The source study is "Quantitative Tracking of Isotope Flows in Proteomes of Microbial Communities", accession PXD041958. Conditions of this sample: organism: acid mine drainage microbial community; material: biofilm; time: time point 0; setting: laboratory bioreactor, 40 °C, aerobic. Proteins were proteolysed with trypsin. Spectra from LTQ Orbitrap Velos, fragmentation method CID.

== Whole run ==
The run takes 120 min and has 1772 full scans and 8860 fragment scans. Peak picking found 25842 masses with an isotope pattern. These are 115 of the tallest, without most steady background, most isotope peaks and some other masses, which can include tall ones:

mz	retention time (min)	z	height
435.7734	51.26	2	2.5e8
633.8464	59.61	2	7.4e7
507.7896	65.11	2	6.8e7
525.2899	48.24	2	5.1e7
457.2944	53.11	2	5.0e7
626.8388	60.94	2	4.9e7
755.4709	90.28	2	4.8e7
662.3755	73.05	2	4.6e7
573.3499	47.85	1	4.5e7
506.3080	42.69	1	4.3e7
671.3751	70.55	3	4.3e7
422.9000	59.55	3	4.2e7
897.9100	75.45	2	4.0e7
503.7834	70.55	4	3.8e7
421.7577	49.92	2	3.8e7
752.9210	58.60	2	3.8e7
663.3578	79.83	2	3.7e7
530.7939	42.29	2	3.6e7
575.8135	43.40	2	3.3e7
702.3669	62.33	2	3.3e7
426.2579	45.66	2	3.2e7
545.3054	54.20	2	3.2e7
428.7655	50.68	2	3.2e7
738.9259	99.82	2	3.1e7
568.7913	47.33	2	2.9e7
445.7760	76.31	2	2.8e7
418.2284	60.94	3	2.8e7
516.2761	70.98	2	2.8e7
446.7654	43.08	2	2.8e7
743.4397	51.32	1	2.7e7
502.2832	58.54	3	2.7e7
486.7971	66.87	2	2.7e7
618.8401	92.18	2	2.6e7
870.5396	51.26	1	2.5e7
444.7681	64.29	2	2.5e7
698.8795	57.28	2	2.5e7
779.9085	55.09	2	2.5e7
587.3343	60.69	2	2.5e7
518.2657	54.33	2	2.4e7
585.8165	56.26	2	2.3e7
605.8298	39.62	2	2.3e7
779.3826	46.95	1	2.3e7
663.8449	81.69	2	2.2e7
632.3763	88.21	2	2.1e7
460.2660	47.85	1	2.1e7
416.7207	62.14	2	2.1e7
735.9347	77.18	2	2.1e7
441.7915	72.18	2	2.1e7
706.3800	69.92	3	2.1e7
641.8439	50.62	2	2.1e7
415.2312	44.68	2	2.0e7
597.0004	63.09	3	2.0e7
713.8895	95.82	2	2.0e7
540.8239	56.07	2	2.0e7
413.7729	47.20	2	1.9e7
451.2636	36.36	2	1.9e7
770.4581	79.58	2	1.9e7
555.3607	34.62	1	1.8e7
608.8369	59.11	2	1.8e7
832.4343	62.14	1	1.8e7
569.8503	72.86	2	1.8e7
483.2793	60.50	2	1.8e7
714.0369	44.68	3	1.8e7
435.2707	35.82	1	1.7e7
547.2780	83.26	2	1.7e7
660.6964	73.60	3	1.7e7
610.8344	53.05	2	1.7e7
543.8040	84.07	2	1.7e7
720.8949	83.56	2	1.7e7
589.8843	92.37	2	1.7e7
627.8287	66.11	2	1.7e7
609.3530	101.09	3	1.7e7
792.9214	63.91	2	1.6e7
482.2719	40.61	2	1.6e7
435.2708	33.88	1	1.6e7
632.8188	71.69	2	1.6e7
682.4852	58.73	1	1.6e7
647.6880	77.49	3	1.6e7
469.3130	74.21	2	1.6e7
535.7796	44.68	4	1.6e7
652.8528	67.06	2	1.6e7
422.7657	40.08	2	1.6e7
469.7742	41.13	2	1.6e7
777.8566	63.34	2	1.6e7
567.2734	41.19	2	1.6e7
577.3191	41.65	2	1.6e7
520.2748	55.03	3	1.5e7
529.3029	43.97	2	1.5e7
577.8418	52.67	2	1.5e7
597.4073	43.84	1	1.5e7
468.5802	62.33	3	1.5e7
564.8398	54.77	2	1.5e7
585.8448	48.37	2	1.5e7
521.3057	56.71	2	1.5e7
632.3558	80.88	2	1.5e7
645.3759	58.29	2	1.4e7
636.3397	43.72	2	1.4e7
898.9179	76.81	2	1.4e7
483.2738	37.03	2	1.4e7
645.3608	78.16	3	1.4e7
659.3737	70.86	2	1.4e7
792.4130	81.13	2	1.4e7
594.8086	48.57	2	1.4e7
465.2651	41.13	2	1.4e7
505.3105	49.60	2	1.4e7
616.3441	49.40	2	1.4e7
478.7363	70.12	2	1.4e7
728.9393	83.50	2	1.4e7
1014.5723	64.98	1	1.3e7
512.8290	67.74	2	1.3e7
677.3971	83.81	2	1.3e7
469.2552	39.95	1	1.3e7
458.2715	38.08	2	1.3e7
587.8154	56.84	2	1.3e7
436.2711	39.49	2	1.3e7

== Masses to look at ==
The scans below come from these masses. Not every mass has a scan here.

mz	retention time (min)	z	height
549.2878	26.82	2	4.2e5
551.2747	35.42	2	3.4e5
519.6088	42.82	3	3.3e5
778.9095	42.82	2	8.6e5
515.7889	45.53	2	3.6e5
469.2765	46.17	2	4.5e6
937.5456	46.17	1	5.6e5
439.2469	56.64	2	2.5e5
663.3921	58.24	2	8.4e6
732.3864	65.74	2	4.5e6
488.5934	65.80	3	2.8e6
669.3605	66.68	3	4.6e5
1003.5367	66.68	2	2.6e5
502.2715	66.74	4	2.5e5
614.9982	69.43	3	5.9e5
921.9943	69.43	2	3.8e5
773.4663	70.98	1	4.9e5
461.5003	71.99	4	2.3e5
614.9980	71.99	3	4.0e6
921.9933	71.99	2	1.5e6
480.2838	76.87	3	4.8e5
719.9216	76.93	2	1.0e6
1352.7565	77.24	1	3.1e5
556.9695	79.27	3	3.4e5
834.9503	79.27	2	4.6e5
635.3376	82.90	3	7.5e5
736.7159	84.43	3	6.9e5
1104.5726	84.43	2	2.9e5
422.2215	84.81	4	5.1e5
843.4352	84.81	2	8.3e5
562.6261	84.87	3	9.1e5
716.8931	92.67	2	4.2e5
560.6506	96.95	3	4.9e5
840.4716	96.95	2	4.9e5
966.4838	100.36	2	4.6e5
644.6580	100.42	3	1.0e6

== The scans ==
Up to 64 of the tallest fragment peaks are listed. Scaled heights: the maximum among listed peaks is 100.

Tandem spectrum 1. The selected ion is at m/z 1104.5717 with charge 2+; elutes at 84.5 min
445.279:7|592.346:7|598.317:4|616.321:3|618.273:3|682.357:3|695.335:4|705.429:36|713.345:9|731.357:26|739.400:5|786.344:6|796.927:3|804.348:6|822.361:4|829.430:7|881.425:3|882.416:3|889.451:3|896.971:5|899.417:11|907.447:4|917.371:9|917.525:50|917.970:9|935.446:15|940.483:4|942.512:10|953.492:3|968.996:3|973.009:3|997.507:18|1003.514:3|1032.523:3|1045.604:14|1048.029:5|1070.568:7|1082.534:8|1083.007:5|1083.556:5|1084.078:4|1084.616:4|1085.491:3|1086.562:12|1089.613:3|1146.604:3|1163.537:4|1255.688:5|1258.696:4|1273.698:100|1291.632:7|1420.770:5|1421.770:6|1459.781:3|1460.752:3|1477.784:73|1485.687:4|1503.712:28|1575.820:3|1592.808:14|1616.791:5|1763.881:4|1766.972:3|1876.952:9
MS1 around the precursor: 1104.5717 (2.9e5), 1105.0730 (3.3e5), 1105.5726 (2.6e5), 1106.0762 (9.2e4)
Annotated peaks:
m/z 445.279: y4
m/z 592.346: y5 +F
m/z 705.429: y6 +L
m/z 1045.604: y9 +KPD
m/z 1273.698: y11 +PM
m/z 1420.770: y12 +F
m/z 1477.784: y13 +G
m/z 739.400: y13^2+
m/z 1592.808: y14 +D
m/z 896.971: y16^2+ +SI
m/z 940.483: y17^2+ +S
m/z 968.996: y18^2+ +G
m/z 997.507: y19^2+ +G
m/z 1048.029: y20^2+ +T
m/z 731.357: b8
m/z 935.446: b10 +GF
m/z 1163.537: b12 +PM
m/z 1291.632: b13 +K
m/z 1503.712: b15 +PD
m/z 1616.791: b16 +L
m/z 1763.881: b17 +F
m/z 1876.952: b18 +I
m/z 1255.688: y11-18
m/z 1459.781: y13-18
m/z 1460.752: y13-17
m/z 598.317: b7-18
m/z 713.345: b8-18
m/z 1485.687: b15-18
m/z 907.447: a10
m/z 682.357: PMKPDL internal
m/z 1421.770: y12 isotope
Leading candidate: ITGGSSIDGFPMKPDLFIQGK [99%]

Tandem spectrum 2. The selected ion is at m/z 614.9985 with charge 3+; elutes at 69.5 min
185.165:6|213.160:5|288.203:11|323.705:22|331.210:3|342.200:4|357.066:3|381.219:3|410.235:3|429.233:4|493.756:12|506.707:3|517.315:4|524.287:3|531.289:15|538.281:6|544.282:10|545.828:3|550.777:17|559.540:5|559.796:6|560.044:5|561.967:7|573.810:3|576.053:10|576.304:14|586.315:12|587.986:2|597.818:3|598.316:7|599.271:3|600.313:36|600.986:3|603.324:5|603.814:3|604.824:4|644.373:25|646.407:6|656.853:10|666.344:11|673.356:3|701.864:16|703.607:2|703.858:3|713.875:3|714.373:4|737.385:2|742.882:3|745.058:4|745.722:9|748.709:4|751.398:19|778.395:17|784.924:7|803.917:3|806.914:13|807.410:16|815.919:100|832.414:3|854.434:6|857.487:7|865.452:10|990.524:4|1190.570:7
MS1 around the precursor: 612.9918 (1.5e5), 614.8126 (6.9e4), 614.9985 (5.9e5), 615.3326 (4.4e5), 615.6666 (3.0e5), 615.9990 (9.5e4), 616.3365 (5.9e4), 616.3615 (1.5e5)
Annotated peaks:
m/z 288.203: y2 +LR
m/z 531.289: y4 +NQ(deam)
m/z 644.373: y5 +L
m/z 857.487: y7 +NV
m/z 597.818: y10^2+ +HAE
m/z 666.344: y11^2+ +H
m/z 701.864: y12^2+ +A
m/z 751.398: y13^2+ +V
m/z 815.919: y14^2+ +E
m/z 544.282: y14^3+
m/z 865.452: y15^2+ +V
m/z 213.160: b2 +IV
m/z 342.200: b3 +E
m/z 429.233: b8^2+
m/z 493.756: b9^2+ +E
m/z 550.777: b10^2+ +N
m/z 600.313: b11^2+ +V
m/z 656.853: b12^2+ +L
m/z 713.875: b13^2+ +N
m/z 778.395: b14^2+ +Q(deam)
m/z 742.882: y13-17^2+
m/z 806.914: y14-18^2+
m/z 807.410: y14-17^2+
m/z 185.165: a2
m/z 714.373: b13^2+ isotope
Leading candidate: IVEVAHHAENVLNQ(deam)LR [95%]; IVEVAHHAENVLN(deam)QLR [5%]
Too few site-determining ions to place the modification firmly.

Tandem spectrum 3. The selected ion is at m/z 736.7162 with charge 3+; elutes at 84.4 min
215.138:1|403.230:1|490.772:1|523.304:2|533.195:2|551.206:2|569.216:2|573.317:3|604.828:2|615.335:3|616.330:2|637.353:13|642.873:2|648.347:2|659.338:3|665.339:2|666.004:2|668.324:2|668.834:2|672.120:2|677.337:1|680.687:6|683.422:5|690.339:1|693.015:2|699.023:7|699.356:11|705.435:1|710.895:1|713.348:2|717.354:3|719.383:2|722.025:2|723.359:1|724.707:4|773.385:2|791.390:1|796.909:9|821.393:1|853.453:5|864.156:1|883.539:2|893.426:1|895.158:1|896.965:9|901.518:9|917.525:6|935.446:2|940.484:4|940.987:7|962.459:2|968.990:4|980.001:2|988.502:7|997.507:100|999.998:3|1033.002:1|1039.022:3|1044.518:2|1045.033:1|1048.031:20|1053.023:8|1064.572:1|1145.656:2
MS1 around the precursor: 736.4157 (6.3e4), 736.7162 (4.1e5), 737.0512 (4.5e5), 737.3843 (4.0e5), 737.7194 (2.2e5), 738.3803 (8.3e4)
Same neutral mass as scan 1, in a different charge state and at about the same time. Recurring here: that scan's b10, y6, y16^2+, y17^2+, y18^2+, y19^2+ and y20^2+.
Annotated peaks:
m/z 705.435: y6
m/z 523.304: y9^2+ +KPD
m/z 637.353: y11^2+ +PM
m/z 796.909: y14^2+ +DGF
m/z 853.453: y15^2+ +I
m/z 896.965: y16^2+ +S
m/z 940.484: y17^2+ +S
m/z 968.990: y18^2+ +G
m/z 997.507: y19^2+ +G
m/z 665.339: y19^3+
m/z 1048.031: y20^2+ +T
m/z 699.023: y20^3+
m/z 215.138: b2 +IT
m/z 616.330: b7
m/z 935.446: b10 +DGF
m/z 988.502: y19-18^2+
m/z 1039.022: y20-18^2+
m/z 713.348: b8-18
m/z 699.356: y20^3+ isotope
m/z 940.987: y17^2+ isotope
Leading candidate: ITGGSSIDGFPMKPDLFIQGK [99%]

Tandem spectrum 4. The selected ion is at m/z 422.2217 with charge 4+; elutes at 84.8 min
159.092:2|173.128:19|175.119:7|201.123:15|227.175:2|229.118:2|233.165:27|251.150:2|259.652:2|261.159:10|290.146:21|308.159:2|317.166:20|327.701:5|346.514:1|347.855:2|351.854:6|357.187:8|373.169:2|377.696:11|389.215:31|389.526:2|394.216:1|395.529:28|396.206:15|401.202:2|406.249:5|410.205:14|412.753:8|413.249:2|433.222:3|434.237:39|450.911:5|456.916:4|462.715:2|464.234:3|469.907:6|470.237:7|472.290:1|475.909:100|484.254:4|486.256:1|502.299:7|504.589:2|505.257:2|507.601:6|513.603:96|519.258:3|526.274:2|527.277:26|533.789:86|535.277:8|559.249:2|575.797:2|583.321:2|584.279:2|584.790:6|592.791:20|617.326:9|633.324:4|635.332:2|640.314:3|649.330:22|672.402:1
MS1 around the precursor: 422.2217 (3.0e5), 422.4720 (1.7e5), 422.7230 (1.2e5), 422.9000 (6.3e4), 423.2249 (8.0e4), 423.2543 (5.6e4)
Annotated peaks:
m/z 175.119: y1 +R
m/z 290.146: y2 +D
m/z 389.215: y3 +V
m/z 502.299: y4 +L
m/z 617.326: y5 +D
m/z 377.696: y6^2+ +H
m/z 434.237: y7^2+ +I
m/z 527.277: y8^2+ +W
m/z 351.854: y8^3+
m/z 584.790: y9^2+ +D
m/z 475.909: y11^3+ +KE
m/z 513.603: y12^3+ +L
m/z 261.159: b2 +FL
m/z 259.652: b4^2+ +KE
m/z 633.324: b5 +D
m/z 317.166: b5^2+
m/z 410.205: b6^2+ +W
m/z 535.277: b8^2+ +IH
m/z 357.187: b8^3+
m/z 592.791: b9^2+ +D
m/z 395.529: b9^3+
m/z 649.330: b10^2+ +L
m/z 433.222: b10^3+
m/z 504.589: b12^3+ +VD
m/z 308.159: b5-18^2+
m/z 401.202: b6-18^2+
m/z 526.274: b8-18^2+
m/z 584.279: b9-17^2+
m/z 233.165: a2
m/z 201.123: DL-28 internal
m/z 229.118: DL internal
m/z 251.150: IH internal
m/z 373.169: KED internal
m/z 486.256: LKED internal
m/z 559.249: KEDW internal
m/z 159.092: imm. W
Leading candidate: FLKEDWIHDLVDR [99%]

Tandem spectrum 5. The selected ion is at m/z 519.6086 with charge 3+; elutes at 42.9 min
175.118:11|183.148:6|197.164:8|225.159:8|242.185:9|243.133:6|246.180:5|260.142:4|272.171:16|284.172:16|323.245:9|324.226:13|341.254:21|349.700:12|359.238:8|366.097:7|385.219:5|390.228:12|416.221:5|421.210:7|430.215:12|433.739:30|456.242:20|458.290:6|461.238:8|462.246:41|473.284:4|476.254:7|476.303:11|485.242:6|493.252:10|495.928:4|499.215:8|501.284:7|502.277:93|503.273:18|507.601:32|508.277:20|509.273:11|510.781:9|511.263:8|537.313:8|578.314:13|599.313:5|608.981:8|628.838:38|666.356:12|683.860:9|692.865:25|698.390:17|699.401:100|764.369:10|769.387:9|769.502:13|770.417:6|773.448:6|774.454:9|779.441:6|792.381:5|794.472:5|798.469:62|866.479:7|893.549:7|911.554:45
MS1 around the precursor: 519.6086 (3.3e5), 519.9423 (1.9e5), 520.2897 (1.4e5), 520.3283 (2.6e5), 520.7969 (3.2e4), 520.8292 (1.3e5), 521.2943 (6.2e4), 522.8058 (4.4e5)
Annotated peaks:
m/z 175.118: y1 +R
m/z 473.284: y4 +IGQ
m/z 698.390: y6 +PQ
m/z 349.700: y6^2+
m/z 578.314: y10^2+
m/z 628.838: y11^2+ +T
m/z 692.865: y12^2+ +Q
m/z 462.246: y12^3+
m/z 495.928: y13^3+ +T
m/z 430.215: b8^2+
m/z 599.313: b11^2+ +PQI
m/z 683.860: y12-18^2+
m/z 499.215: b5-18
m/z 421.210: b8-18^2+
Leading candidate: ATQTDSRVPQIGQR [99%]

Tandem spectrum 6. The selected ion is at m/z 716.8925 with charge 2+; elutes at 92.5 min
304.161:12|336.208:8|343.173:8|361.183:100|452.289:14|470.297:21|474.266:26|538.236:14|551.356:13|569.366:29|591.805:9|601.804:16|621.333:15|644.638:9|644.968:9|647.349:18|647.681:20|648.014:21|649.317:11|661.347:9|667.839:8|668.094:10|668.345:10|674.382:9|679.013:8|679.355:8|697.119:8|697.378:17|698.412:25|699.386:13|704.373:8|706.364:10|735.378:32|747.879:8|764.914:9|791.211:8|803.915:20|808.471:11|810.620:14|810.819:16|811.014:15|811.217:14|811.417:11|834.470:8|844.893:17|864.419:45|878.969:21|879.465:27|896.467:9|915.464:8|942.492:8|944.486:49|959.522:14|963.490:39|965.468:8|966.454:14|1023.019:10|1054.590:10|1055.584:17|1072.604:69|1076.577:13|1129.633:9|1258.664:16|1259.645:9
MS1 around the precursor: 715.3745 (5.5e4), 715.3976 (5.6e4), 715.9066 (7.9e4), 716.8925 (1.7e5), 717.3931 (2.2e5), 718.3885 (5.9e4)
Annotated peaks:
m/z 304.161: y2 +ER
m/z 361.183: y3 +G
m/z 474.266: y4 +L
m/z 621.333: y5 +F
m/z 735.378: y6 +N
m/z 864.419: y7 +E
m/z 963.490: y8 +V
m/z 1076.577: y9 +L
m/z 470.297: b5
m/z 569.366: b6 +V
m/z 698.412: b7 +E
m/z 959.522: b9 +NF
m/z 1072.604: b10 +L
m/z 1129.633: b11 +G
m/z 1258.664: b12 +E
m/z 343.173: y3-18
m/z 452.289: b5-18
m/z 551.356: b6-18
m/z 942.492: b9-17
m/z 1054.590: b10-18
m/z 1055.584: b10-17
Leading candidate: GSVLLVENFLGER [99%]

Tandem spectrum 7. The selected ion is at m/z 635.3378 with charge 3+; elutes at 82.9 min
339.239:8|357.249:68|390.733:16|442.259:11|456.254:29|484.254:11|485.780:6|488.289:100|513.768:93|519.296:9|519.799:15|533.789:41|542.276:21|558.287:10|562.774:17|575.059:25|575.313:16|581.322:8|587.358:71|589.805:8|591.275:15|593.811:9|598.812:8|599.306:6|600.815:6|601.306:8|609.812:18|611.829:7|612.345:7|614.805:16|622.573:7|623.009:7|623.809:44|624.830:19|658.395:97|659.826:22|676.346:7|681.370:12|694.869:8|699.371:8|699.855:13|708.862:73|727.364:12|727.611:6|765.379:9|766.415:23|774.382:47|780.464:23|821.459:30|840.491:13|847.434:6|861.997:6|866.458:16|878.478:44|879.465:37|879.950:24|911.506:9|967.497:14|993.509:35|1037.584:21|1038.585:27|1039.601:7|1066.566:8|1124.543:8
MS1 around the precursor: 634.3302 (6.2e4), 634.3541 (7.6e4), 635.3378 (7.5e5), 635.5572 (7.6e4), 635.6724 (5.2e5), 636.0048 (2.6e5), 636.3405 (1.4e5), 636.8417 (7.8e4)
Annotated peaks: no ion series assigned
Leading candidate: none found

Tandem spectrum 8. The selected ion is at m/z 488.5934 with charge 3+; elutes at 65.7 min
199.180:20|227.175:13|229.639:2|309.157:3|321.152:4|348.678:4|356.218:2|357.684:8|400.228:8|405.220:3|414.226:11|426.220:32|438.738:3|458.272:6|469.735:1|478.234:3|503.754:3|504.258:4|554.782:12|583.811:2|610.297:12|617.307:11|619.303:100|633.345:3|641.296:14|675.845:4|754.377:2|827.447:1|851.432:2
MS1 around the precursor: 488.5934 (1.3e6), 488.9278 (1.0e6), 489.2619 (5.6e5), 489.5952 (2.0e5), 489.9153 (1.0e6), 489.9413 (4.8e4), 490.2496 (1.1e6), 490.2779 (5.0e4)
Annotated peaks:
m/z 458.272: y4
m/z 229.639: y4^2+
m/z 438.738: y7^2+ +DRF
m/z 504.258: y8^2+ +M
m/z 554.782: y9^2+ +T
m/z 619.303: y10^2+ +E
m/z 675.845: y11^2+ +I
m/z 227.175: b2 +LI
m/z 356.218: b3 +E
m/z 503.754: b8^2+
m/z 610.297: y10-18^2+
m/z 199.180: a2
Leading candidate: LIETMDRFPSVR [99%]

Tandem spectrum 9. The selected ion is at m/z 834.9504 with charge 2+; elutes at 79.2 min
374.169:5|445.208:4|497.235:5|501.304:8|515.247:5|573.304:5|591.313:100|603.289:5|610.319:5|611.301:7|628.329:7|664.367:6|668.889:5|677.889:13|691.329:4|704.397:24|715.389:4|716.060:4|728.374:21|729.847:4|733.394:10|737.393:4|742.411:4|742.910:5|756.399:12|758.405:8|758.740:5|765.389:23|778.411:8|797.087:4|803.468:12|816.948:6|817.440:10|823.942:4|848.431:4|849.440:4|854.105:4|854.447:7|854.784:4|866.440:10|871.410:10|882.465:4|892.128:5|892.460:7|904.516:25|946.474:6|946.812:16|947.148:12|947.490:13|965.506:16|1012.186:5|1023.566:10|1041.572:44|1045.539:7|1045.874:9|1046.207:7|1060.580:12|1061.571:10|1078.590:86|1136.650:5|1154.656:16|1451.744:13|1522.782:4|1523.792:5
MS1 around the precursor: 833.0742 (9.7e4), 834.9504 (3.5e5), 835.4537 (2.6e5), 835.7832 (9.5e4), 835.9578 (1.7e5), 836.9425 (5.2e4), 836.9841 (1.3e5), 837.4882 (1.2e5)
Annotated peaks:
m/z 591.313: y5
m/z 704.397: y6 +I
m/z 803.468: y7 +V
m/z 904.516: y8 +T
m/z 1041.572: y9 +H
m/z 1154.656: y10 +L
m/z 677.889: y12^2+ +SL
m/z 742.411: y13^2+ +E
m/z 515.247: b5
m/z 628.329: b6 +L
m/z 765.389: b7 +H
m/z 866.440: b8 +T
m/z 965.506: b9 +V
m/z 1078.590: b10 +I
m/z 1451.744: b13 +PFQ(deam)
m/z 1522.782: b14 +A
m/z 1023.566: y9-18
m/z 1136.650: y10-18
m/z 668.889: y12-18^2+
m/z 497.235: b5-18
m/z 610.319: b6-18
m/z 611.301: b6-17
m/z 848.431: b8-18
m/z 947.490: b9-18
m/z 1060.580: b10-18
m/z 1061.571: b10-17
m/z 737.393: a7
m/z 374.169: PFQ(deam) internal
m/z 445.208: PFQ(deam)A internal
m/z 742.910: y13^2+ isotope
m/z 849.440: b8-18 isotope
m/z 1523.792: b14 isotope
Leading candidate: ANESLLHTVIPFQ(deam)AK [95%]

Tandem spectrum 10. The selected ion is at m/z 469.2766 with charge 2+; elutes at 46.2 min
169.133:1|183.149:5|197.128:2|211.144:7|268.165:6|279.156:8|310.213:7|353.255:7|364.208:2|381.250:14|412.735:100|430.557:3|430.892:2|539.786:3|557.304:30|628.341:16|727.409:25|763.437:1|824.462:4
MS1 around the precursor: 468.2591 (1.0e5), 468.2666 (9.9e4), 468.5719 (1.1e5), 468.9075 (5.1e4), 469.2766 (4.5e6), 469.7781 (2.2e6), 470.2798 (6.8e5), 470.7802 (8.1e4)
Annotated peaks:
m/z 557.304: y5
m/z 279.156: y5^2+
m/z 628.341: y6 +A
m/z 727.409: y7 +V
m/z 364.208: y7^2+
m/z 824.462: y8 +P
m/z 412.735: y8^2+
m/z 211.144: b2 +IP
m/z 310.213: b3 +V
m/z 381.250: b4 +A
m/z 763.437: b8
m/z 183.149: a2
m/z 353.255: a4
m/z 169.133: PV-28 internal
m/z 197.128: PV internal
m/z 268.165: PVA internal
Leading candidate: IPVAPGVQ(deam)R [95%]

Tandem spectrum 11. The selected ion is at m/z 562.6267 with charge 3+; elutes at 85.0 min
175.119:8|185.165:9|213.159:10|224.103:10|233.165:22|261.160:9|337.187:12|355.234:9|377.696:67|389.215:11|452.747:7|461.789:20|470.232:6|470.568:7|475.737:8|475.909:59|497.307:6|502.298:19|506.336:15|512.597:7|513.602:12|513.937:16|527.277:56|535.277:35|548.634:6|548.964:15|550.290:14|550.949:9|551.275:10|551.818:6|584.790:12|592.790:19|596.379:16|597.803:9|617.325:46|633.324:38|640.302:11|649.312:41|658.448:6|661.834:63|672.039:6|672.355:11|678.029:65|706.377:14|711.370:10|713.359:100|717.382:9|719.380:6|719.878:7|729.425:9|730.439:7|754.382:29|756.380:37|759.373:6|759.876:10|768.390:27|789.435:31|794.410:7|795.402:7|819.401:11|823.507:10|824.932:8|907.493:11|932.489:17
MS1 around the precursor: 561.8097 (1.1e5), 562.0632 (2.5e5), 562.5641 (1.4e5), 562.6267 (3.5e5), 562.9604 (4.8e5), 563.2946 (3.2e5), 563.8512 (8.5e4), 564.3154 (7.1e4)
Same neutral mass as scan 4, at another charge and at about the same time. Recurring here: that scan's y3, y4, y5, y6^2+, y8^2+, y9^2+, y11^3+ and y12^3+.
Annotated peaks:
m/z 175.119: y1 +R
m/z 389.215: y3 +VD
m/z 502.298: y4 +L
m/z 617.325: y5 +D
m/z 754.382: y6 +H
m/z 377.696: y6^2+
m/z 527.277: y8^2+ +WI
m/z 584.790: y9^2+ +D
m/z 649.312: y10^2+ +E
m/z 713.359: y11^2+ +K
m/z 475.909: y11^3+
m/z 513.602: y12^3+ +L
m/z 261.160: b2 +FL
m/z 633.324: b5 +KED
m/z 819.401: b6 +W
m/z 932.489: b7 +I
m/z 535.277: b8^2+ +H
m/z 592.790: b9^2+ +D
m/z 756.380: b12^2+ +LVD
m/z 640.302: y10-18^2+
m/z 233.165: a2
m/z 185.165: LV-28 internal
m/z 213.159: LV internal
m/z 513.937: y12^3+ isotope
Leading candidate: FLKEDWIHDLVDR [99%]

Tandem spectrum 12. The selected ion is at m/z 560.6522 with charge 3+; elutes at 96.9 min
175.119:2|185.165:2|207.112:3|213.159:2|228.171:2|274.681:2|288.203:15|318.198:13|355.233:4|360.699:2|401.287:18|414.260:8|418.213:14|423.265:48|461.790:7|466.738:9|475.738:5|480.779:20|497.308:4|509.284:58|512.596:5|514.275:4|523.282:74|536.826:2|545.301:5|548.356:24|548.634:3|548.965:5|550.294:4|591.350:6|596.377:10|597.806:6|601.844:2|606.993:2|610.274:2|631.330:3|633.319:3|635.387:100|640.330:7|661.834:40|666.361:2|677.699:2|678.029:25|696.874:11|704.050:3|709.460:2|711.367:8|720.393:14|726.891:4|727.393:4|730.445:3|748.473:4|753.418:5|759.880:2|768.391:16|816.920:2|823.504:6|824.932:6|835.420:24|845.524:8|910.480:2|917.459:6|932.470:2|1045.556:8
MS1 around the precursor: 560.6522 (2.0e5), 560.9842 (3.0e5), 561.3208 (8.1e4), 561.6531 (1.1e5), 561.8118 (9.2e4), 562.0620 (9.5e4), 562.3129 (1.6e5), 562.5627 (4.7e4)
Annotated peaks:
m/z 175.119: y1 +R
m/z 288.203: y2 +I
m/z 401.287: y3 +L
m/z 548.356: y4 +F
m/z 274.681: y4^2+
m/z 635.387: y5 +S
m/z 318.198: y5^2+
m/z 748.473: y6 +I
m/z 845.524: y7 +P
m/z 423.265: y7^2+
m/z 480.779: y8^2+ +D
m/z 545.301: y9^2+ +E
m/z 601.844: y10^2+ +L
m/z 726.891: y12^2+ +SY
m/z 228.171: b2 +VK
m/z 591.350: b5 +SYL
m/z 720.393: b6 +E
m/z 360.699: b6^2+
m/z 835.420: b7 +D
m/z 418.213: b7^2+
m/z 932.470: b8 +P
m/z 466.738: b8^2+
m/z 1045.556: b9 +I
m/z 523.282: b9^2+
m/z 640.330: b11^2+ +SF
m/z 696.874: b12^2+ +L
m/z 753.418: b13^2+ +I
m/z 414.260: y7-18^2+
m/z 514.275: b9-18^2+
m/z 631.330: b11-18^2+
m/z 727.393: y12^2+ isotope
Leading candidate: VKSYLEDPISFLIR [99%]

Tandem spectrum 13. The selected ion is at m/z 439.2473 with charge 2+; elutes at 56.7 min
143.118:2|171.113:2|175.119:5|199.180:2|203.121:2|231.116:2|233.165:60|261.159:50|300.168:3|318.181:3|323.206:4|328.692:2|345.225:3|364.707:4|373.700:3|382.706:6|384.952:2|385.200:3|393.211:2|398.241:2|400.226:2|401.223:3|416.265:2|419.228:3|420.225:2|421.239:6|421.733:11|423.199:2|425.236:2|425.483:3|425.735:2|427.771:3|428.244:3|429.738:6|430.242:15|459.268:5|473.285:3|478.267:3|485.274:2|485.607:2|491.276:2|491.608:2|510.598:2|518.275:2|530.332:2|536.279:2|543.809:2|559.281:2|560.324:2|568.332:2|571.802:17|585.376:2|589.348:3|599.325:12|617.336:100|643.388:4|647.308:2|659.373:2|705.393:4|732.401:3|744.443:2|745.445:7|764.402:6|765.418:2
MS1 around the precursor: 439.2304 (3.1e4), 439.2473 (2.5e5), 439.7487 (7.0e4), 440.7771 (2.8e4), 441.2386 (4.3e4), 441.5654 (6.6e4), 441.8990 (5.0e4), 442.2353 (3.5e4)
Annotated peaks:
m/z 175.119: y1 +R
m/z 345.225: y3 +GI
m/z 459.268: y4 +N
m/z 617.336: y6 +GT
m/z 764.402: y7 +F
m/z 382.706: y7^2+
m/z 261.159: b2 +LF
m/z 318.181: b3 +G
m/z 419.228: b4 +T
m/z 599.325: y6-18
m/z 373.700: y7-18^2+
m/z 300.168: b3-18
m/z 401.223: b4-18
m/z 233.165: a2
m/z 430.242: parent-18^2+
m/z 143.118: GI-28 internal
m/z 171.113: GI internal
Leading candidate: LFGTNGIR [99%]

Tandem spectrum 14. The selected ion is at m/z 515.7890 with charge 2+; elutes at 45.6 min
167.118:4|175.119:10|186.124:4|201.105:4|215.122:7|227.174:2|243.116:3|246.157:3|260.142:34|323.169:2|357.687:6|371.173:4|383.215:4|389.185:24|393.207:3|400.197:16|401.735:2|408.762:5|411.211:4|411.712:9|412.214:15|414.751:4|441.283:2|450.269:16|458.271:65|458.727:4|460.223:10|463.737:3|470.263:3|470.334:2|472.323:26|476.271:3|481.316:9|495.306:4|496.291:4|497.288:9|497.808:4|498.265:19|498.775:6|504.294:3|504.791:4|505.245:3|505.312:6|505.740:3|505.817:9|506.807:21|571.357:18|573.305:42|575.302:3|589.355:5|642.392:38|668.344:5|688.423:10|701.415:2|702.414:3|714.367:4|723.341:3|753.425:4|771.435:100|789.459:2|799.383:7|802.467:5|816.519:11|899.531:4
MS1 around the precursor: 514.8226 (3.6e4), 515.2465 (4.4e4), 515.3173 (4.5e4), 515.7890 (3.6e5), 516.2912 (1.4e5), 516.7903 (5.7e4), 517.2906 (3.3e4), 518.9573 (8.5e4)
Annotated peaks:
m/z 175.119: y1 +R
m/z 458.271: y4 +PSV
m/z 571.357: y5 +L
m/z 642.392: y6 +A
m/z 771.435: y7 +E
m/z 899.531: y8 +K
m/z 450.269: y8^2+
m/z 260.142: b2 +MK
m/z 389.185: b3 +E
m/z 460.223: b4 +A
m/z 573.305: b5 +L
m/z 753.425: y7-18
m/z 243.116: b2-17
m/z 371.173: b3-18
Leading candidate: MKEALPSVR [99%]

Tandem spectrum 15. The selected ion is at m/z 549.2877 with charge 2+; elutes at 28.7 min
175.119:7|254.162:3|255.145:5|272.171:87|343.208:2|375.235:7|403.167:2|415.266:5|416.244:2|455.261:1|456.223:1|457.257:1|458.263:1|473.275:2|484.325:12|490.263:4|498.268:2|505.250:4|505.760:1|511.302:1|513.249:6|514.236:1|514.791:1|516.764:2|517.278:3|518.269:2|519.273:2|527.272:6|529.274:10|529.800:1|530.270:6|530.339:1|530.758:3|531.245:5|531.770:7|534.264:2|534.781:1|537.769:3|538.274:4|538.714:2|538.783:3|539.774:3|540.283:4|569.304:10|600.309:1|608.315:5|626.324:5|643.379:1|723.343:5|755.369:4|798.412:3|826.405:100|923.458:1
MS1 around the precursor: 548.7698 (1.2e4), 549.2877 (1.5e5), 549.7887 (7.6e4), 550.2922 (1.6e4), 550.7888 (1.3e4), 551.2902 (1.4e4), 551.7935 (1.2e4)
Annotated peaks:
m/z 175.119: y1 +R
m/z 272.171: y2 +P
m/z 498.268: y4 +PE
m/z 569.304: y5 +A
m/z 755.369: y7 +GE
m/z 343.208: b3 +SVR
m/z 529.274: b5 +GE
m/z 600.309: b6 +A
m/z 826.405: b8 +PE
m/z 923.458: b9 +P
m/z 254.162: y2-18
m/z 255.145: y2-17
m/z 798.412: a8
m/z 540.283: parent-18^2+
Leading candidate: SVRGEAPEPR [95%]

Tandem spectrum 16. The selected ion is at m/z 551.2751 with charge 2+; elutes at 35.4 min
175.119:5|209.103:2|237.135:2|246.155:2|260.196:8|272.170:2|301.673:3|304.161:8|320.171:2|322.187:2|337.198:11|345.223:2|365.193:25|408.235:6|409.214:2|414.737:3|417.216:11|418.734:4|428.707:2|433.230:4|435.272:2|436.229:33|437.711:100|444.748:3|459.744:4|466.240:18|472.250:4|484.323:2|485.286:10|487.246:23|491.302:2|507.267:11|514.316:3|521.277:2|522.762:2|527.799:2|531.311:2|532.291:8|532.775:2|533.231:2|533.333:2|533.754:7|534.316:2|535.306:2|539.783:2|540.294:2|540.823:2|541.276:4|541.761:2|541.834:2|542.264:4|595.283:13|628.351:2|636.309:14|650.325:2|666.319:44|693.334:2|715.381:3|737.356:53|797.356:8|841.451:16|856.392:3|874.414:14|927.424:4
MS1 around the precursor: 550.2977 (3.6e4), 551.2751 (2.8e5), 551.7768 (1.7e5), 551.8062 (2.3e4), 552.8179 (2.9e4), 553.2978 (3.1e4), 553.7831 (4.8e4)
Annotated peaks:
m/z 175.119: y1 +R
m/z 246.155: y2 +A
m/z 409.214: y3 +Y
m/z 466.240: y4 +G
m/z 595.283: y5 +E
m/z 666.319: y6 +A
m/z 737.356: y7 +A
m/z 874.414: y8 +H
m/z 437.711: y8^2+
m/z 487.246: y9^2+ +V
m/z 522.762: y10^2+ +A
m/z 365.193: b4
m/z 436.229: b5 +A
m/z 507.267: b6 +A
m/z 636.309: b7 +E
m/z 693.334: b8 +G
m/z 856.392: b9 +Y
m/z 927.424: b10 +A
m/z 337.198: a4
m/z 408.235: a5
m/z 542.264: parent-18^2+
m/z 209.103: HA internal
m/z 237.135: VH internal
Leading candidate: GAVHAAEGYAR [99%]

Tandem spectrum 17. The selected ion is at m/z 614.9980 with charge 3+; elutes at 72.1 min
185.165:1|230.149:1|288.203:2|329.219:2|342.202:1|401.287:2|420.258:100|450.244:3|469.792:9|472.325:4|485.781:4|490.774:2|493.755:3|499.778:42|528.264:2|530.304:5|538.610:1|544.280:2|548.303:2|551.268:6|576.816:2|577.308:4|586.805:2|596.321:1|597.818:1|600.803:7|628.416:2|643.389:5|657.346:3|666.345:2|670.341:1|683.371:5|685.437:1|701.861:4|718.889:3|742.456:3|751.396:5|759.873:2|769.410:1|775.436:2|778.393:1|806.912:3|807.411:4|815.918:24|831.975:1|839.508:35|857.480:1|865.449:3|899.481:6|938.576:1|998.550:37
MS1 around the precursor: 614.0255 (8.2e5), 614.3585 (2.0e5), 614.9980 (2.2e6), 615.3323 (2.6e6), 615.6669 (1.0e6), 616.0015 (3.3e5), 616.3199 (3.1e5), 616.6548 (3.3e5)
The same precursor as scan 2, but 3 min later. A modification may sit on another residue here, which would move the fragments between the two sites. The peaks in common include that scan's y2, y10^2+, y11^2+, y12^2+, y13^2+, y14^2+, y14^3+ and y15^2+.
Annotated peaks:
m/z 288.203: y2 +LR
m/z 530.304: y4 +NQ
m/z 643.389: y5 +L
m/z 742.456: y6 +V
m/z 597.818: y10^2+
m/z 666.345: y11^2+ +H
m/z 701.861: y12^2+ +A
m/z 751.396: y13^2+ +V
m/z 815.918: y14^2+ +E
m/z 544.280: y14^3+
m/z 865.449: y15^2+ +V
m/z 342.202: b3 +IVE
m/z 493.755: b9^2+
m/z 551.268: b10^2+ +N(deam)
m/z 600.803: b11^2+ +V
m/z 657.346: b12^2+ +L
m/z 778.393: b14^2+ +NQ
m/z 806.912: y14-18^2+
m/z 807.411: y14-17^2+
m/z 185.165: a2
Leading candidate: IVEVAHHAEN(deam)VLNQLR [99%]

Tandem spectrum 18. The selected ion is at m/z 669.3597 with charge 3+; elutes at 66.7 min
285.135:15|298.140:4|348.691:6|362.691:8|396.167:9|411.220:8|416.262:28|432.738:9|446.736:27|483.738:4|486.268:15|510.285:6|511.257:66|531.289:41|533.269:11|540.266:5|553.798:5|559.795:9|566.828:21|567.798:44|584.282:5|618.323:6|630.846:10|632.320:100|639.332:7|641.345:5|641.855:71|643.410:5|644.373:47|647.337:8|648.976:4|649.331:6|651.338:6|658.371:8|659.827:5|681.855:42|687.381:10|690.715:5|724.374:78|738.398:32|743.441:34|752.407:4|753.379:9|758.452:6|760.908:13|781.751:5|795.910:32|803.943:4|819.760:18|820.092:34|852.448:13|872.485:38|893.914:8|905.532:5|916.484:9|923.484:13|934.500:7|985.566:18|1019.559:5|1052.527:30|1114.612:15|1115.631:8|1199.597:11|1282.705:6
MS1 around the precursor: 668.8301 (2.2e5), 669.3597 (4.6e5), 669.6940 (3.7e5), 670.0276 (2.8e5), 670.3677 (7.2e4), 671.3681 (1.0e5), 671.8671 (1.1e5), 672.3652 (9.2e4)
Annotated peaks:
m/z 416.262: y3 +IQR
m/z 531.289: y4 +D
m/z 644.373: y5 +L
m/z 743.441: y6 +V
m/z 872.485: y7 +E
m/z 985.566: y8 +L
m/z 1114.612: y9 +E
m/z 1282.705: y11 +PA
m/z 641.855: y11^2+
m/z 760.908: y13^2+ +TH
m/z 486.268: b4
m/z 724.374: b6 +TH
m/z 362.691: b6^2+
m/z 411.220: b7^2+ +P
m/z 446.736: b8^2+ +A
m/z 511.257: b9^2+ +E
m/z 567.798: b10^2+ +L
m/z 632.320: b11^2+ +E
m/z 681.855: b12^2+ +V
m/z 738.398: b13^2+ +L
m/z 795.910: b14^2+ +D
m/z 852.448: b15^2+ +I
m/z 916.484: b16^2+ +Q
m/z 298.140: PAE internal
m/z 540.266: PAELE internal
m/z 639.332: PAELEV internal
Leading candidate: TRVETHPAELEVLDIQR [99%]

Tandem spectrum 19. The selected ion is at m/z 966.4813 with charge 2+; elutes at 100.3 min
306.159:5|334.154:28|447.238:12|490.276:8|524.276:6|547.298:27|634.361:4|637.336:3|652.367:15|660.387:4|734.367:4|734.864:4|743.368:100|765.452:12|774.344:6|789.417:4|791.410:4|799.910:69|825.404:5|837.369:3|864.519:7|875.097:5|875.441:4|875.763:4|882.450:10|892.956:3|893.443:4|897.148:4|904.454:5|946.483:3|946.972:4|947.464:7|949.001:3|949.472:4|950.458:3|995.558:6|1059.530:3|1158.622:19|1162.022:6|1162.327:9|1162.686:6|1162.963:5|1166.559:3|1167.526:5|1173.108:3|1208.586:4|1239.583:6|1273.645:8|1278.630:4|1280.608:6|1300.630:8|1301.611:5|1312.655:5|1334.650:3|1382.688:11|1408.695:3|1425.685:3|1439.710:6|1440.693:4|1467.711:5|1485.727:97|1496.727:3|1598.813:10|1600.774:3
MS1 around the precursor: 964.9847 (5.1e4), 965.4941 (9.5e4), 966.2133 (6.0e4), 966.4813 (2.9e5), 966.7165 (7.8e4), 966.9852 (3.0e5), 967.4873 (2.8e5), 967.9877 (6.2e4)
Annotated peaks:
m/z 524.276: y4
m/z 652.367: y5 +K
m/z 765.452: y6 +I
m/z 864.519: y7 +V
m/z 995.558: y8 +M
m/z 1158.622: y9 +Y
m/z 1273.645: y10 +D
m/z 1485.727: y12 +PD
m/z 743.368: y12^2+
m/z 1598.813: y13 +L
m/z 799.910: y13^2+
m/z 892.956: y14^2+ +W
m/z 334.154: b2 +FW
m/z 447.238: b3 +L
m/z 774.344: b6 +PDD
m/z 1167.526: b9 +YMV
m/z 1280.608: b10 +I
m/z 1408.695: b11 +K
m/z 634.361: y5-18
m/z 1467.711: y12-18
m/z 734.367: y12-18^2+
m/z 306.159: a2
m/z 734.864: y12-18^2+ isotope
Leading candidate: FWLPDDYMVIKEFTK [99%]

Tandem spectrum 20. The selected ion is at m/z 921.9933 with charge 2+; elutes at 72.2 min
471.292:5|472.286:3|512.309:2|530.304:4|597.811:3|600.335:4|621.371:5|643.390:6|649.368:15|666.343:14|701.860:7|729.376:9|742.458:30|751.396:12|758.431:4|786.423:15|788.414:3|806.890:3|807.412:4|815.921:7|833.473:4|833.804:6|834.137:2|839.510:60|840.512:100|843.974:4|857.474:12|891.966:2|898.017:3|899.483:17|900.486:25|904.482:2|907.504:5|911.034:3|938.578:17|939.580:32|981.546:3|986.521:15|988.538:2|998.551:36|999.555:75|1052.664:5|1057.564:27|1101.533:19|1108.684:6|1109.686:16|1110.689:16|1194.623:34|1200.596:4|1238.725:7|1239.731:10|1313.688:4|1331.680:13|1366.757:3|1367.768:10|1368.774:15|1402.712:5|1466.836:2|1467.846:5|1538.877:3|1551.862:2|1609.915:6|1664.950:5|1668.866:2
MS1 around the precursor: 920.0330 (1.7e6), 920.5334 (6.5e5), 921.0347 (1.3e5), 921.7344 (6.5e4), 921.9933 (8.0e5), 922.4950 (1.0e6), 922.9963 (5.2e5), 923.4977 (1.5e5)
Same neutral mass as scan 17, at another charge and at about the same time. Recurring here: scan 17's y4, y5, y6, y10^2+, y11^2+, y12^2+, y13^2+ and y14^2+.
Annotated peaks:
m/z 530.304: y4
m/z 643.390: y5 +L
m/z 742.458: y6 +V
m/z 1057.564: y9 +AEN(deam)
m/z 1194.623: y10 +H
m/z 597.811: y10^2+
m/z 1331.680: y11 +H
m/z 666.343: y11^2+
m/z 1402.712: y12 +A
m/z 701.860: y12^2+
m/z 751.396: y13^2+ +V
m/z 815.921: y14^2+ +E
m/z 512.309: b5
m/z 649.368: b6 +H
m/z 786.423: b7 +H
m/z 857.474: b8 +A
m/z 986.521: b9 +E
m/z 1101.533: b10 +N(deam)
m/z 1200.596: b11 +V
m/z 1313.688: b12 +L
m/z 1668.866: b15 +NQL
m/z 807.412: y14-17^2+
m/z 621.371: a6
m/z 758.431: a7
Leading candidate: IVEVAHHAEN(deam)VLNQLR [99%]

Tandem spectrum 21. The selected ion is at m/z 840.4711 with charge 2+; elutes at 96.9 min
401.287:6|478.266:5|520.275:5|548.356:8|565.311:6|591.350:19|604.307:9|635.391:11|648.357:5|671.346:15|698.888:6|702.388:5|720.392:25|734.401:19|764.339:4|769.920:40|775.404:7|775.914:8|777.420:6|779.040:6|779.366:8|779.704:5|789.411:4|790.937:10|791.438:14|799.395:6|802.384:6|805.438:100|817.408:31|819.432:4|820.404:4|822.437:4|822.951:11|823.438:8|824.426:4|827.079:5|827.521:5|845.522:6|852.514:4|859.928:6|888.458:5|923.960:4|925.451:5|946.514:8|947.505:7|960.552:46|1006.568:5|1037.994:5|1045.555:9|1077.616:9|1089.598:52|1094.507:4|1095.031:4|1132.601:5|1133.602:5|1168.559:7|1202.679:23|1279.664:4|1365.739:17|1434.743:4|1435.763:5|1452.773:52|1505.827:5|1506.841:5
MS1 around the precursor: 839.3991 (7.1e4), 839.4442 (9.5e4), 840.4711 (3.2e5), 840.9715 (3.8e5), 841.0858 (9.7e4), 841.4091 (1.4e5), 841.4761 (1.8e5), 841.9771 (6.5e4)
Same neutral mass as scan 12, at another charge and at about the same time. Recurring here: scan 12's b5, b6, b9, y3, y4, y5 and y7.
Annotated peaks:
m/z 401.287: y3 +LIR
m/z 548.356: y4 +F
m/z 635.391: y5 +S
m/z 845.522: y7 +PI
m/z 960.552: y8 +D
m/z 1089.598: y9 +E
m/z 1202.679: y10 +L
m/z 1365.739: y11 +Y
m/z 1452.773: y12 +S
m/z 790.937: y13^2+ +K
m/z 478.266: b4
m/z 591.350: b5 +L
m/z 720.392: b6 +E
m/z 1045.555: b9 +DPI
m/z 1132.601: b10 +S
m/z 1279.664: b11 +F
m/z 1505.827: b13 +LI
m/z 827.521: y7-18
m/z 702.388: b6-18
m/z 817.408: b7-18
m/z 791.438: y13^2+ isotope
m/z 1133.602: b10 isotope
m/z 1506.841: b13 isotope
Leading candidate: VKSYLEDPISFLIR [99%]

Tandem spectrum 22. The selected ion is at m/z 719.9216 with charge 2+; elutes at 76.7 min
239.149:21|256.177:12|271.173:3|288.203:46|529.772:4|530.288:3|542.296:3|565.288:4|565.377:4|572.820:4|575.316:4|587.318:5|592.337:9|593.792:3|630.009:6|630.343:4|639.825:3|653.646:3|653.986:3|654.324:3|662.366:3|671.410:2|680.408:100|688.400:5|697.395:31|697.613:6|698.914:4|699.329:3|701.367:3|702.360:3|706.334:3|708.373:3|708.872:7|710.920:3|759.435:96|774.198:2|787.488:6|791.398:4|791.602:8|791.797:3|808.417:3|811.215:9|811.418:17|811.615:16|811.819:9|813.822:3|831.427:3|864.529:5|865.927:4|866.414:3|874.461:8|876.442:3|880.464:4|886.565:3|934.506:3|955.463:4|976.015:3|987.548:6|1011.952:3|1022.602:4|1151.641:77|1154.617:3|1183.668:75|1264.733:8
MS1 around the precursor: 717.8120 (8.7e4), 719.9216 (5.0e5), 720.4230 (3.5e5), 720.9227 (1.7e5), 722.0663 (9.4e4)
Annotated peaks:
m/z 288.203: y2 +IR
m/z 575.316: y5 +SAE
m/z 688.400: y6 +L
m/z 759.435: y7 +A
m/z 874.461: y8 +D
m/z 987.548: y9 +L
m/z 1183.668: y11 +PV
m/z 592.337: y11^2+
m/z 256.177: b2 +VR
m/z 565.377: b5 +PVL
m/z 680.408: b6 +D
m/z 864.529: b8 +AL
m/z 1022.602: b10 +SA
m/z 1151.641: b11 +E
m/z 1264.733: b12 +I
m/z 271.173: y2-17
m/z 239.149: b2-17
m/z 710.920: parent-18^2+
Leading candidate: VRPVLDALSAEIR [99%]

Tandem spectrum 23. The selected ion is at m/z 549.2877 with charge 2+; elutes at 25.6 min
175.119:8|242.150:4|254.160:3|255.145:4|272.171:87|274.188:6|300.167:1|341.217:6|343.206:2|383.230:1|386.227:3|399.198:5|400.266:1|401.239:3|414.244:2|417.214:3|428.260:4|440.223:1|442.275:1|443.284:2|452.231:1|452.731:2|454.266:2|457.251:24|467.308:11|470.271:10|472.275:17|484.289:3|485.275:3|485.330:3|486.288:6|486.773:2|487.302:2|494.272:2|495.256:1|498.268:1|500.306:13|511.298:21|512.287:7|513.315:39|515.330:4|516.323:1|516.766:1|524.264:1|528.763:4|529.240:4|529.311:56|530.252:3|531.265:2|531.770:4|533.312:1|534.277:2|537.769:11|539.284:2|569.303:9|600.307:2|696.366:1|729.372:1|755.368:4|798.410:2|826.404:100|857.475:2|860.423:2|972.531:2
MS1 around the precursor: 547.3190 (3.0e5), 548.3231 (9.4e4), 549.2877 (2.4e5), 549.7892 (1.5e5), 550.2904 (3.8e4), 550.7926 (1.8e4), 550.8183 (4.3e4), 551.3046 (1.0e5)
Same precursor as scan 15, but 3 min earlier. Shared peaks include that scan's b3, b6, b8, y1, y2, y4, y5 and y7.
Annotated peaks:
m/z 175.119: y1 +R
m/z 272.171: y2 +P
m/z 498.268: y4 +PE
m/z 569.303: y5 +A
m/z 755.368: y7 +GE
m/z 343.206: b3 +SVR
m/z 600.307: b6 +GEA
m/z 826.404: b8 +PE
m/z 254.160: y2-18
m/z 255.145: y2-17
m/z 798.410: a8
Leading candidate: SVRGEAPEPR [95%]

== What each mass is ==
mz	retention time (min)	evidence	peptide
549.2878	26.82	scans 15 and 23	SVRGEAPEPR
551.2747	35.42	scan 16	GAVHAAEGYAR
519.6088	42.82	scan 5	ATQTDSRVPQIGQR
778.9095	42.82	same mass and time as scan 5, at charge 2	ATQTDSRVPQIGQR
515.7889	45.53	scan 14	MKEALPSVR
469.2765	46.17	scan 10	IPVAPGVQ(deam)R
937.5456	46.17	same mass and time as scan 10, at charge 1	IPVAPGVQ(deam)R
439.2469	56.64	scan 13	LFGTNGIR
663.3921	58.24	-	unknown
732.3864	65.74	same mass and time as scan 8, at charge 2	LIETMDRFPSVR
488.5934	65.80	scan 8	LIETMDRFPSVR
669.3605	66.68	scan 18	TRVETHPAELEVLDIQR
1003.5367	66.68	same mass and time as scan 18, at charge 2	TRVETHPAELEVLDIQR
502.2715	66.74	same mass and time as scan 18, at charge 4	TRVETHPAELEVLDIQR
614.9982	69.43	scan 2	IVEVAHHAENVLNQ(deam)LR (site uncertain)
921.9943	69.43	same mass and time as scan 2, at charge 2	IVEVAHHAENVLNQ(deam)LR (site uncertain)
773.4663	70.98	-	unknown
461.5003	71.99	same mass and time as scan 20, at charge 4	IVEVAHHAEN(deam)VLNQLR
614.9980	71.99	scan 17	IVEVAHHAEN(deam)VLNQLR
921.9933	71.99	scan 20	IVEVAHHAEN(deam)VLNQLR
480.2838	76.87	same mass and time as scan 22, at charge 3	VRPVLDALSAEIR
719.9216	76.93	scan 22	VRPVLDALSAEIR
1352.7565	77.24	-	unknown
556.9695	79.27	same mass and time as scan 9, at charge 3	ANESLLHTVIPFQ(deam)AK
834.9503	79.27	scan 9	ANESLLHTVIPFQ(deam)AK
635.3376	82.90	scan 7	unknown
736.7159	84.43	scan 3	ITGGSSIDGFPMKPDLFIQGK
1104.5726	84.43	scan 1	ITGGSSIDGFPMKPDLFIQGK
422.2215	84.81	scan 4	FLKEDWIHDLVDR
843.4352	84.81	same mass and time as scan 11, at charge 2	FLKEDWIHDLVDR
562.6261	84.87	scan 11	FLKEDWIHDLVDR
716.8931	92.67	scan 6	GSVLLVENFLGER
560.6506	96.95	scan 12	VKSYLEDPISFLIR
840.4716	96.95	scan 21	VKSYLEDPISFLIR
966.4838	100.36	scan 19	FWLPDDYMVIKEFTK
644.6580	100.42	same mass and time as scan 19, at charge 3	FWLPDDYMVIKEFTK